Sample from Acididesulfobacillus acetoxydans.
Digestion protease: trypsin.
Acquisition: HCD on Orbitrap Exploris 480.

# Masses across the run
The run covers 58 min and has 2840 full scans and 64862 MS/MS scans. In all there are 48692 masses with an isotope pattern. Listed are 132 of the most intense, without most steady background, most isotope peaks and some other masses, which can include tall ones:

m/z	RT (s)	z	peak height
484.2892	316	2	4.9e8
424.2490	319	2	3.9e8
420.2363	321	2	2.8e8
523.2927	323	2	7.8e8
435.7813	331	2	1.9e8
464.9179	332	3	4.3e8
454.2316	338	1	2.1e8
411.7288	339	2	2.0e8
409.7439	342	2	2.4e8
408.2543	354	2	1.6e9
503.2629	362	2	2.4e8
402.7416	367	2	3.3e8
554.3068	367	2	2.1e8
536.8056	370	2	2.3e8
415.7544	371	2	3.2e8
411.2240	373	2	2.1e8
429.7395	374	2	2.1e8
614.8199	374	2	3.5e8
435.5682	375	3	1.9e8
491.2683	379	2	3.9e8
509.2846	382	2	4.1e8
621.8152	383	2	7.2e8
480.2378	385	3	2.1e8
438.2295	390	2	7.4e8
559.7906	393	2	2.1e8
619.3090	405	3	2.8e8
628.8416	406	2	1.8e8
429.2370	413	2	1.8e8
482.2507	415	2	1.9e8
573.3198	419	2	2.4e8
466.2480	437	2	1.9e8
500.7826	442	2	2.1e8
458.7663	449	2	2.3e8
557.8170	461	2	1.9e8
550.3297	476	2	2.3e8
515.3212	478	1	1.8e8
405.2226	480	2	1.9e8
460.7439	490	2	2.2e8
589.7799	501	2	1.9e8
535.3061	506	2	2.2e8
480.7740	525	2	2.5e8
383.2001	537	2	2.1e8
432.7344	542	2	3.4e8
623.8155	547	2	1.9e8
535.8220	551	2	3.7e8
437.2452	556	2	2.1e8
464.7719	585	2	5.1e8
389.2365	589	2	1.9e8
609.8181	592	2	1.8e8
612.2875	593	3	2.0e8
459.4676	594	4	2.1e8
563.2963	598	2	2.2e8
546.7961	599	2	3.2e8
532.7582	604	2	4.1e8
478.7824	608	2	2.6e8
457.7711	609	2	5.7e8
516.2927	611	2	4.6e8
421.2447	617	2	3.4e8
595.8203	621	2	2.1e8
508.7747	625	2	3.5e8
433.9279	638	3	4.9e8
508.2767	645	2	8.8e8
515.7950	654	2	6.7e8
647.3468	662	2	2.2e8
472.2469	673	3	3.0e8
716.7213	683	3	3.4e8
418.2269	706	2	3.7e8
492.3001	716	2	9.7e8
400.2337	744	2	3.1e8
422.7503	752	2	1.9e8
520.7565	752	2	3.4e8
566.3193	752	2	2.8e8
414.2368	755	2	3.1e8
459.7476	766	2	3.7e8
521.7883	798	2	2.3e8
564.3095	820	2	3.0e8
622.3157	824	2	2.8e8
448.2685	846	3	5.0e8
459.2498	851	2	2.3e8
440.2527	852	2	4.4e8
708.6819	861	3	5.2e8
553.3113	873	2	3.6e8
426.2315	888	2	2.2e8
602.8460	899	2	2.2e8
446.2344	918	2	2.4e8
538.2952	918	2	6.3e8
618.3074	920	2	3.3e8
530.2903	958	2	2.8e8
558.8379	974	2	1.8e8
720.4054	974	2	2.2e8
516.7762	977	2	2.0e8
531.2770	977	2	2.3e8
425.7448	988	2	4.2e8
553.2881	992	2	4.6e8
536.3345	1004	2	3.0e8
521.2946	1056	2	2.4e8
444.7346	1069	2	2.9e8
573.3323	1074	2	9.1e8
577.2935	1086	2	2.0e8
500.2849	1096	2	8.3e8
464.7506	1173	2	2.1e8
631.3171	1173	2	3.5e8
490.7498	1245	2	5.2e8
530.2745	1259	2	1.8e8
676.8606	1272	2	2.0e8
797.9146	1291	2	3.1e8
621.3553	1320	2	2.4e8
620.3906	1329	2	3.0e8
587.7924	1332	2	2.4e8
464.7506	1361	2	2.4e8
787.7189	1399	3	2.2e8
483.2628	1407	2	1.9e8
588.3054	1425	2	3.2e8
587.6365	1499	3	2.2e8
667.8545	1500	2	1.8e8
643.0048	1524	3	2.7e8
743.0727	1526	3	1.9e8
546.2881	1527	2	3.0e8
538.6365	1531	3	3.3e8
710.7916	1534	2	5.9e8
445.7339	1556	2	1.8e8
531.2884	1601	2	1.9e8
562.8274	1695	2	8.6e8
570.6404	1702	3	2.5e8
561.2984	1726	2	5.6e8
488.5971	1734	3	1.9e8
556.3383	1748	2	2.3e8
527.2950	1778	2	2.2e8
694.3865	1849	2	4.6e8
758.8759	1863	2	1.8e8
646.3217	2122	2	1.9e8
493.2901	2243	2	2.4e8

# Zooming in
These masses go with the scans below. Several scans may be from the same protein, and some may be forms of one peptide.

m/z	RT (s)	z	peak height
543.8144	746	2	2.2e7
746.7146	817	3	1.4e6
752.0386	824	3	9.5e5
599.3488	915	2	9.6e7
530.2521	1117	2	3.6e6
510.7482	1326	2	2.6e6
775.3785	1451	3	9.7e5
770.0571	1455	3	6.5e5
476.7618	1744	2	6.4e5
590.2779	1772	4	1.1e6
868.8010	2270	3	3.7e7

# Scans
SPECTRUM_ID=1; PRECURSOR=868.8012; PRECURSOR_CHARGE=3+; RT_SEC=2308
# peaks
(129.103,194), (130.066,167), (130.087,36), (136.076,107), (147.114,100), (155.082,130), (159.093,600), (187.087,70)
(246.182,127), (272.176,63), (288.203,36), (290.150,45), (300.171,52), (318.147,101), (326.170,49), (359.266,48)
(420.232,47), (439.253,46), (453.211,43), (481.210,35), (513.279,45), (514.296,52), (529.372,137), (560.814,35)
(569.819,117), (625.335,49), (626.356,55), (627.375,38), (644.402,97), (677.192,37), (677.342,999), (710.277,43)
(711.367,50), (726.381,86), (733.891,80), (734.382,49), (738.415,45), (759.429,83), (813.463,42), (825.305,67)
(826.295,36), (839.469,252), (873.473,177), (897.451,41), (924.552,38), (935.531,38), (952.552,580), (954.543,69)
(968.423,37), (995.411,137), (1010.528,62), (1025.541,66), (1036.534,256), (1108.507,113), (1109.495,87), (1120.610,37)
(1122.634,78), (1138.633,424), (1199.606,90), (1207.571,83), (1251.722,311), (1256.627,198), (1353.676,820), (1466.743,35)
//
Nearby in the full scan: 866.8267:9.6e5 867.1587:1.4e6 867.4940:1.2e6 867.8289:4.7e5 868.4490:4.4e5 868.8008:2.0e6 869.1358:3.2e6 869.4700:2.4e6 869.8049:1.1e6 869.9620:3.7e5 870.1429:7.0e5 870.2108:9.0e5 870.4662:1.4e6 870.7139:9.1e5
Peak annotations: y1 (147.114), y2 (246.182), y3 (359.266), y5 (529.372), y6 (644.402), y7 (759.429), y8 (873.473), y9 (1036.534), y10 (1199.606), y11 (1256.627), y12 (1353.676), y12^2 (677.342), y13 (1466.743), y13^2 (733.891), b5 (514.296), b7 (726.381), b8 (839.469), b8^2 (420.232), b9 (952.552), b10 (1138.633), b10^2 (569.819), b11 (1251.722), b11^2 (626.356), y1-H2O (129.103), y1-NH3 (130.087), y6-NH3 (627.375), b9-NH3 (935.531), b10-H2O (1120.610), b10-H2O^2 (560.814), a9 (924.552), int. PG (155.082), int. IW-CO (272.176), int. IW (300.171), int. PGY (318.147), int. PDL (326.170), int. PGYY (481.210), int. PDLIW (625.335), int. PGYYND (710.277), Y immonium (136.076), W immonium (159.093)
Peptide call: IKGTNPDLIWLPGYYNDDGLIVK
Confidence: confident

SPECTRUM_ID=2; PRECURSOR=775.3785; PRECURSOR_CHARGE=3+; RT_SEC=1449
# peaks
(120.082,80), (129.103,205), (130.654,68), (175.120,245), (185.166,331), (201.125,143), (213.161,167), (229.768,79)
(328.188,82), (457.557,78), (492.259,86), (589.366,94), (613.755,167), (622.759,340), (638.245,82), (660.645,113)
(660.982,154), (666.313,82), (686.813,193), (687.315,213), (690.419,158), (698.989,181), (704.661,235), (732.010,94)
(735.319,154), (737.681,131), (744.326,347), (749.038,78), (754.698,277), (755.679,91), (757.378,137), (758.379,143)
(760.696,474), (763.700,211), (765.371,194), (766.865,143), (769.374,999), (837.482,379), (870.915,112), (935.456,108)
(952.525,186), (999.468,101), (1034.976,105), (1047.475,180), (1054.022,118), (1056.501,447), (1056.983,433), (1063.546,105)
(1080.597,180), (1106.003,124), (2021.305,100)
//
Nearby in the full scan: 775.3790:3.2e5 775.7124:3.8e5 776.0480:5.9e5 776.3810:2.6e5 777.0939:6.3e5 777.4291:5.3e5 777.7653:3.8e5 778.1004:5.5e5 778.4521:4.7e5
Peak annotations: y1 (175.120), y5 (589.366), y6 (690.419), y7 (837.482), y8 (952.525), y9 (1080.597), y18^2 (1056.501), y18^3 (704.661), y19^2 (1106.003), y19^3 (737.681), b2 (213.161), b3 (328.188), b11^2 (622.759), b12^2 (686.813), b13^2 (744.326), y18-H2O^2 (1047.475), b11-H2O^2 (613.755), b13-H2O^2 (735.319), a2 (185.166), parent-H2O^3 (769.374), int. SI (201.125), F immonium (120.082), b12^2 13C (687.315)
Peptide call: IVDQEKYASGDKDFTSILTR, carrying a calcium ion in place of two protons (+37.947 Da) at an undetermined site
Confidence: tentative

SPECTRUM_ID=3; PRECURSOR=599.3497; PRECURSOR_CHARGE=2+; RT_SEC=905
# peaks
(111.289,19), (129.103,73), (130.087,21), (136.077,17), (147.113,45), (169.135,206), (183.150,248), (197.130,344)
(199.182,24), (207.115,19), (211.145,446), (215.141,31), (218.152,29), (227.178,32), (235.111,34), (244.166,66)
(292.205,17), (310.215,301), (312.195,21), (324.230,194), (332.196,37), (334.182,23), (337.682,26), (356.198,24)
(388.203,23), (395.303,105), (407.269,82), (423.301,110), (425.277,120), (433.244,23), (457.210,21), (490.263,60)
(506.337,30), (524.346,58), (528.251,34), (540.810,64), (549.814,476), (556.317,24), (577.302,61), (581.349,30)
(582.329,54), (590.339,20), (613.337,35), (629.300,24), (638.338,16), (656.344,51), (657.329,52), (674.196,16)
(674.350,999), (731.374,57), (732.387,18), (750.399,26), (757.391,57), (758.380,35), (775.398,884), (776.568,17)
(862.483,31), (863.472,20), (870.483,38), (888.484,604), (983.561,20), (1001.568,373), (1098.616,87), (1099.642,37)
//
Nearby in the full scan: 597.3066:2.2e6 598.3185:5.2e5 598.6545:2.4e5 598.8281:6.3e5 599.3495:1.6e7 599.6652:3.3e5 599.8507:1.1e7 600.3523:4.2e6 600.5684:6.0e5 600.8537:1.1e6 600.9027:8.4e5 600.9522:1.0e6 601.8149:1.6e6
Peak annotations: y1 (147.113), y2 (218.152), y3 (332.196), y4 (433.244), y5 (490.263), y6 (577.302), y7 (674.350), y7^2 (337.682), y8 (775.398), y8^2 (388.203), y9 (888.484), y10 (1001.568), y11 (1098.616), y11^2 (549.814), b2 (197.130), b3 (310.215), b4 (423.301), b5 (524.346), y1-H2O (129.103), y1-NH3 (130.087), y7-H2O (656.344), y7-NH3 (657.329), y8-H2O (757.391), y8-NH3 (758.380), y9-H2O (870.483), y10-H2O (983.561), y11-H2O^2 (540.810), b3-H2O (292.205), b5-H2O (506.337), a2 (169.135), a4 (395.303), parent-H2O^2 (590.339), int. PL-CO (183.150), int. LI-CO (199.182), int. PL (211.145), int. IT (215.141), int. LI (227.178), int. ITP (312.195), int. PLI (324.230), int. PLIT (425.277), int. PSGTN (457.210)
Peptide call: VPLITPSGTNAK
Confidence: confident

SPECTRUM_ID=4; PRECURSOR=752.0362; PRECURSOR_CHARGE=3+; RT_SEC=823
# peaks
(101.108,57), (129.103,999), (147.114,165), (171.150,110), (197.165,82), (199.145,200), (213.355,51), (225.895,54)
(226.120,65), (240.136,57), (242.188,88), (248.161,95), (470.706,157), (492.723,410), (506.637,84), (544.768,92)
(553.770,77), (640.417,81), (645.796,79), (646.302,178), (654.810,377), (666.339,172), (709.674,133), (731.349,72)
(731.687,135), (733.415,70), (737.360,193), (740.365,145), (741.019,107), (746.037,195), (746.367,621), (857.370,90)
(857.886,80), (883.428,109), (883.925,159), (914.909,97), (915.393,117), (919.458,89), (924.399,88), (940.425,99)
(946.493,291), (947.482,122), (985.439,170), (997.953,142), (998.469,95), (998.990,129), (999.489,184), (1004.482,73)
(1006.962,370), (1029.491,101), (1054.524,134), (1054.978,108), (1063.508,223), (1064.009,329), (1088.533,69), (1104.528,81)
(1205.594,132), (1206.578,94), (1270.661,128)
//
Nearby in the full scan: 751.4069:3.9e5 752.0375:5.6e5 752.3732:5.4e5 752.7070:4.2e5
Peak annotations: y1 (147.114), y2 (248.161), y10 (946.493), y18^2 (914.909), y20^2 (1006.962), y21^2 (1063.508), b2 (242.188), b6 (640.417), b12^2 (654.810), y1-H2O (129.103), y20-H2O^2 (997.953), y21-NH3^2 (1054.978), b10-H2O (1088.533), b10-H2O^2 (544.768), b12-H2O^2 (645.796), b12-NH3^2 (646.302), a1 (101.108), parent-H2O^3 (746.037), parent-NH3^3 (746.367), y21^2 13C (1064.009)
Peptide call: KLALDVADNKSDPGEATTAATK with a calcium ion in place of two protons (+37.947 Da); the site is not settled
Confidence: tentative

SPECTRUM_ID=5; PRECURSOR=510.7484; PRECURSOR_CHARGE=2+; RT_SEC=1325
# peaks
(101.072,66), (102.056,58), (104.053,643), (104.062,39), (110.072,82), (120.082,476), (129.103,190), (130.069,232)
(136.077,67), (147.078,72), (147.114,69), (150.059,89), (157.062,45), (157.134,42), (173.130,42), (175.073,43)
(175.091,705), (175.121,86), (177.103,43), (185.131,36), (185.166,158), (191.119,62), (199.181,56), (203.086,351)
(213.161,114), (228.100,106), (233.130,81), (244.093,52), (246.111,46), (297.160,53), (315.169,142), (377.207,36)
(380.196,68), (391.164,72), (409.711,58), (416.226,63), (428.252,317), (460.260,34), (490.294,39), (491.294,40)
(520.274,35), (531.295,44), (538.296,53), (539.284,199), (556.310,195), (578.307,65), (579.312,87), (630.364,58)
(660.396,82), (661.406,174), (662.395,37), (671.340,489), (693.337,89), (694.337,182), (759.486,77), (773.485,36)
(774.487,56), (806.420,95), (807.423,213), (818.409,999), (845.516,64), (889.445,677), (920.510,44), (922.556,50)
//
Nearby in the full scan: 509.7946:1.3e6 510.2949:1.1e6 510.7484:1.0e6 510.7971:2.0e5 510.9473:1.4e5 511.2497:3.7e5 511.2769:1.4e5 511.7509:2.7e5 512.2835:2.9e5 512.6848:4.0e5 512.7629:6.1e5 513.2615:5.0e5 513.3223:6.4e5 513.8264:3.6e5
Peak annotations: y1 (147.114), y3 (315.169), y4 (428.252), y5 (556.310), y6 (671.340), y7 (818.409), y7^2 (409.711), y8 (889.445), b2 (203.086), y1-H2O (129.103), y3-H2O (297.160), y5-NH3 (539.284), a2 (175.091), int. DQ (244.093), int. FDQ (391.164), Q immonium (101.072), M immonium (104.053), F immonium (120.082)
Peptide call: MAFDQIN(-nh3)AK
Confidence: leaning

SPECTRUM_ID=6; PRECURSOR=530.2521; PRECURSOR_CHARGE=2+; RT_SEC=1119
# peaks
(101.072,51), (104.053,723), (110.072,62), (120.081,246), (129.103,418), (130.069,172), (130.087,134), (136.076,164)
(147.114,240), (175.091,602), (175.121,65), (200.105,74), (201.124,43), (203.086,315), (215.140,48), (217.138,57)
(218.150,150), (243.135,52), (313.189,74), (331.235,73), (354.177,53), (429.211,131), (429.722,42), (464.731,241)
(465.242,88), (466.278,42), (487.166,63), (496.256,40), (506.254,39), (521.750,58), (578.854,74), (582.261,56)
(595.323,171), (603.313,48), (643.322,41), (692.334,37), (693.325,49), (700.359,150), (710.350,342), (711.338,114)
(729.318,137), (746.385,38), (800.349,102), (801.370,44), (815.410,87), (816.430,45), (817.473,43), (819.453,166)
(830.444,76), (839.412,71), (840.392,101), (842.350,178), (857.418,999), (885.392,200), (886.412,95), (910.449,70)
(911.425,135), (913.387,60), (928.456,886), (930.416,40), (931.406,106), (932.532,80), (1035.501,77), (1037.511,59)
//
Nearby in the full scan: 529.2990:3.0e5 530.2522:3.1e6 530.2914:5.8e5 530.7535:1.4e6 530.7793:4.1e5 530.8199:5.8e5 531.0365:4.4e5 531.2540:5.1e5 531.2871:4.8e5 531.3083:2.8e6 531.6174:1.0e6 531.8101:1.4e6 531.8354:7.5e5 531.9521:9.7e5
Peak annotations: y1 (147.114), y2 (218.150), y6 (710.350), y7 (857.418), y7^2 (429.211), y8 (928.456), y8^2 (464.731), b2 (203.086), b4 (487.166), b7 (842.350), b8 (913.387), y1-H2O (129.103), y1-NH3 (130.087), y2-NH3 (201.124), y6-H2O (692.334), y6-NH3 (693.325), y7-H2O (839.412), y7-NH3 (840.392), y8-H2O (910.449), y8-NH3 (911.425), a2 (175.091), a8 (885.392), Q immonium (101.072), M immonium (104.053), F immonium (120.081)
Peptide call: MAFDQINAK + a sodium ion in place of a proton (+21.982 Da) (site open)
Confidence: fairly confident

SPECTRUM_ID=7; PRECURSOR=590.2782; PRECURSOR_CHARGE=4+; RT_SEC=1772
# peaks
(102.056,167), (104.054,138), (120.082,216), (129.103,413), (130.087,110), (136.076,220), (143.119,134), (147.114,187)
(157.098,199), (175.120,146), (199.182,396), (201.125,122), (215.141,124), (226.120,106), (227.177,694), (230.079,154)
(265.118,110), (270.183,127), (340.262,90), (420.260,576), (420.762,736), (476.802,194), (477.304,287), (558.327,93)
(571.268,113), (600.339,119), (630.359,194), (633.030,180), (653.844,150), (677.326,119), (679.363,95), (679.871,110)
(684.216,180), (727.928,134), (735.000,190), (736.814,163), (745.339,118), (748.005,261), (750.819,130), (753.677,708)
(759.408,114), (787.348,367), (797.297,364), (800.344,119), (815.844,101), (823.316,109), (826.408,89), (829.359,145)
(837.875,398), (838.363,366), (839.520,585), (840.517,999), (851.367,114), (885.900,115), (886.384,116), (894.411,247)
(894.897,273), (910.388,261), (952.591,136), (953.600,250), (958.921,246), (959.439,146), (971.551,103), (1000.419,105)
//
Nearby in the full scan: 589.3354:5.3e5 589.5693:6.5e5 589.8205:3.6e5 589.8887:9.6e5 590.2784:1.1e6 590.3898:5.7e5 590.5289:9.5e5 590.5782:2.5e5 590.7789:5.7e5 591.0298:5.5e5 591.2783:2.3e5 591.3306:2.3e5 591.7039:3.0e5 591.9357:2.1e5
Peak annotations: y1 (147.114), y6 (630.359), y15^2 (787.348), y16^2 (837.875), y17^2 (894.411), y18^2 (958.921), b2 (157.098), b6 (571.268), y1-NH3 (130.087), y16-NH3^2 (829.359), y17-NH3^2 (885.900), a2 (129.103), int. GGD (230.079), E immonium (102.056), M immonium (104.054), F immonium (120.082)
Peptide call: VGGDLELTGGQAMFGQEAQNGIK with a calcium ion in place of two protons (+37.947 Da); the site is not settled
Confidence: tentative

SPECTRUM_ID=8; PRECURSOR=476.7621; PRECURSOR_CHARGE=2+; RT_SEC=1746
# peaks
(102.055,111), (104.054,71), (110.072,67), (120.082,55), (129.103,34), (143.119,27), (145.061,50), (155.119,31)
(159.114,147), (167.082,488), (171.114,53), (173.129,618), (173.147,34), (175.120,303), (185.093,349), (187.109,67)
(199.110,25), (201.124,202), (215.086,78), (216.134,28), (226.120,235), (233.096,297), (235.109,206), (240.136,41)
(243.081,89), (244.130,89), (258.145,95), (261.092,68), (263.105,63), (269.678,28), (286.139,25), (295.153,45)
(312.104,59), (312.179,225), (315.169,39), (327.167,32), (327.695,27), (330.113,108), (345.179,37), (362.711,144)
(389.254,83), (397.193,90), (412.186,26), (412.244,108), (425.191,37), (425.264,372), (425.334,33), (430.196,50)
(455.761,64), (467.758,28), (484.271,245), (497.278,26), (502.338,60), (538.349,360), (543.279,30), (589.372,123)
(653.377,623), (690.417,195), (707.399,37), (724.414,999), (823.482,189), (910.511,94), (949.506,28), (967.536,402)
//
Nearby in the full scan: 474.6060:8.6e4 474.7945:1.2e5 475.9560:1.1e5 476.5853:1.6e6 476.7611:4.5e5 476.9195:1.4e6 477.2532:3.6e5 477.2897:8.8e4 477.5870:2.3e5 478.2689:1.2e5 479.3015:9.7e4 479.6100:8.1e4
Peak annotations: y1 (175.120), y3 (389.254), y4 (502.338), y5 (589.372), y6 (690.417), b2 (263.105), a2 (235.109), parent-H2O^2 (467.758), F immonium (120.082)
Peptide call: DFTSILTR
Confidence: fairly confident
Apparently also in the isolation window: EMSLGSVADIIHR (3+), giving b2 (261.092), y2 (312.179), y3 (425.264), y4 (538.349), y5 (653.377), y6 (724.414), y7 (823.482), y8 (910.511), y9 (967.536)

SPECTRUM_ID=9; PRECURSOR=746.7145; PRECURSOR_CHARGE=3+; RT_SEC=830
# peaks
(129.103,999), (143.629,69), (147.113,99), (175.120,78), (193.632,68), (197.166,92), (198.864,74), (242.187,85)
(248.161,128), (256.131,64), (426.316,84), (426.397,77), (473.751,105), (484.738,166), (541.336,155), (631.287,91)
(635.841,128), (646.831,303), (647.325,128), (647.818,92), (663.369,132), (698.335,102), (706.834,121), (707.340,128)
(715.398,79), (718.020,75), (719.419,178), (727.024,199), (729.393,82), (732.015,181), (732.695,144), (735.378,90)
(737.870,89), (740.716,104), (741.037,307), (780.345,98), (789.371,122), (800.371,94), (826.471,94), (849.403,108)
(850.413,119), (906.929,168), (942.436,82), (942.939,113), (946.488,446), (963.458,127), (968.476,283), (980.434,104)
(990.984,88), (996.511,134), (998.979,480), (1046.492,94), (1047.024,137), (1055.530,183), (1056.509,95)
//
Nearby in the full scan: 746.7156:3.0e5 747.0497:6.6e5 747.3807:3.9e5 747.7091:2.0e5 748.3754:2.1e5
Peak annotations: y1 (147.113), y2 (248.161), y7 (663.369), y10 (946.488), y10^2 (473.751), y14^2 (706.834), y17^2 (849.403), y19^2 (963.458), y20^2 (998.979), y21^2 (1055.530), b2 (242.187), b5 (541.336), b8 (826.471), b12^2 (646.831), y1-H2O (129.103), parent-H2O^3 (740.716), parent-NH3^3 (741.037), y14^2 13C (707.340)
Peptide call: KLALDVADNKSDPGEATTAATK plus a sodium ion in place of a proton (+21.982 Da), site not determined
Confidence: tentative

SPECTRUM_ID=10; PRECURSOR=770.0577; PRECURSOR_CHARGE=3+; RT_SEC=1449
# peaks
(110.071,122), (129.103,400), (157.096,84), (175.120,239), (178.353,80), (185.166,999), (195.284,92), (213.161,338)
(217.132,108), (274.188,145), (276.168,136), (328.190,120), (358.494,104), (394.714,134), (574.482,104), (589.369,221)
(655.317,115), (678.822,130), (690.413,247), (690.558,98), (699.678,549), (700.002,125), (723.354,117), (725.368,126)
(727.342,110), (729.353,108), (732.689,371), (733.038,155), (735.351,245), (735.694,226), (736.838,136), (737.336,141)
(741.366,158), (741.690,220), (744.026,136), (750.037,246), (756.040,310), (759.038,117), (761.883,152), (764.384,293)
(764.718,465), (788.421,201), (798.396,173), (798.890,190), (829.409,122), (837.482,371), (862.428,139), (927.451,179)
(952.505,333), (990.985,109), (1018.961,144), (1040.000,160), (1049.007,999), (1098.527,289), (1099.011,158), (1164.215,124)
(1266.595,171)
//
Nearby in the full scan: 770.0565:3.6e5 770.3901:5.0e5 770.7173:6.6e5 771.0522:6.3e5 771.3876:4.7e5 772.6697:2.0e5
Against scan 8, this peptide measures about 1355.64 Da heavier. The peaks in common include scan 8's y1, y5 and y6.
Peak annotations: y1 (175.120), y2 (276.168), y5 (589.369), y6 (690.413), y7 (837.482), y8 (952.505), y14^2 (798.396), y15^2 (862.428), y17^2 (990.985), b2 (213.161), b3 (328.190), b12^2 (678.822), y18-NH3^2 (1040.000), b13-H2O^2 (727.342), a2 (185.166), parent-NH3^3 (764.384), parent-NH3^3 13C (764.718)
Peptide call: IVDQEKYASGDKDFTSILTR and a sodium ion in place of a proton (+21.982 Da), position not fixed by the fragments
Confidence: fairly confident

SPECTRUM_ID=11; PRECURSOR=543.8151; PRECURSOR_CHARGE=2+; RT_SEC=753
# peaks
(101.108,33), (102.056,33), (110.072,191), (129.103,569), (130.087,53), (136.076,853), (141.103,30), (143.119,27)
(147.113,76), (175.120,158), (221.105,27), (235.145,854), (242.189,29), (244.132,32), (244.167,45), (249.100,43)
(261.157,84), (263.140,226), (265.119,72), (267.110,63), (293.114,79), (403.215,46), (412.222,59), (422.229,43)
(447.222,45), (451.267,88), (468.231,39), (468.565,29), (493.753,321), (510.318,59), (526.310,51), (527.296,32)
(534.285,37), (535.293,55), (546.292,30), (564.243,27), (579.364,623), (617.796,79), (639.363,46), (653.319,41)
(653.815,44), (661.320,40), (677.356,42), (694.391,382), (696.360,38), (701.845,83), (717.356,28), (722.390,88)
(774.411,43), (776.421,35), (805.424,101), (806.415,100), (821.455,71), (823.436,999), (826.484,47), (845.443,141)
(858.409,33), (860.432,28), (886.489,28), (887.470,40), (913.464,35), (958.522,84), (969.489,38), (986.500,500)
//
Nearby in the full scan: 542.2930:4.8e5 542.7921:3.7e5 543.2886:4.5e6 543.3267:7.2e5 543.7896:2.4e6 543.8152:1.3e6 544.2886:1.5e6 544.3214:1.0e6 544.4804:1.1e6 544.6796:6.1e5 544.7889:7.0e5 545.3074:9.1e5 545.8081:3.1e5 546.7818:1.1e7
Peak annotations: y1 (147.113), y2 (261.157), y4 (447.222), y5 (546.292), y6 (661.320), y7 (774.411), y8 (845.443), y9 (958.522), b2 (242.189), y1-H2O (129.103), y1-NH3 (130.087), y2-NH3 (244.132), a1 (101.108)
Peptide call: KLALDVADNK
Confidence: fairly confident
Apparently also in the isolation window: VYEDYRLK (2+), giving b2 (263.140), y4 (579.364), y5 (694.391), y6 (823.436), y7 (986.500)

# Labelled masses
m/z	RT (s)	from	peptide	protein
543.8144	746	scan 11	KLALDVADNK	Extracellular ligand-binding receptor (A0A8S0XAH4)
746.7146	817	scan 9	KLALDVADNKSDPGEATTAATK with a sodium ion in place of a proton (+21.982 Da) (unlocalised) (only a guess)	Extracellular ligand-binding receptor (A0A8S0XAH4), if the peptide is right
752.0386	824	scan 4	KLALDVADNKSDPGEATTAATK, carrying a calcium ion in place of two protons (+37.947 Da) at an undetermined site (only a guess)	Extracellular ligand-binding receptor (A0A8S0XAH4), if the peptide is right
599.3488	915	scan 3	VPLITPSGTNAK	Extracellular ligand-binding receptor (A0A8S0XAH4)
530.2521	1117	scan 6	MAFDQINAK with a sodium ion in place of a proton (+21.982 Da); the site is not settled	Extracellular ligand-binding receptor (A0A8S0XAH4)
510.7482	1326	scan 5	MAFDQIN(-nh3)AK (uncertain)	Extracellular ligand-binding receptor (A0A8S0XAH4), if the peptide is right
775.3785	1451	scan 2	IVDQEKYASGDKDFTSILTR, carrying a calcium ion in place of two protons (+37.947 Da) at an undetermined site (only a guess)	Extracellular ligand-binding receptor (A0A8S0XAH4), if the peptide is right
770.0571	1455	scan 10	IVDQEKYASGDKDFTSILTR, carrying a sodium ion in place of a proton (+21.982 Da) at an undetermined site	Extracellular ligand-binding receptor (A0A8S0XAH4)
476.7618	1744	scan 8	DFTSILTR	Extracellular ligand-binding receptor (A0A8S0XAH4)
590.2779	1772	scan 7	VGGDLELTGGQAMFGQEAQNGIK and a calcium ion in place of two protons (+37.947 Da), position not fixed by the fragments (only a guess)	Extracellular ligand-binding receptor (A0A8S0XAH4), if the peptide is right
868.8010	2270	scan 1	IKGTNPDLIWLPGYYNDDGLIVK	Extracellular ligand-binding receptor (A0A8S0XAH4)

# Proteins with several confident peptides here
- Scans 1, 3, 6, 8, 10 and 11: 6 peptides of Extracellular ligand-binding receptor (DEACI_0435, A0A8S0XAH4). These scans cover residues 61-69, 77-86, 128-139 and 208-250 of its 390 residues. Scans 2, 4, 5, 7 and 9 may belong here too.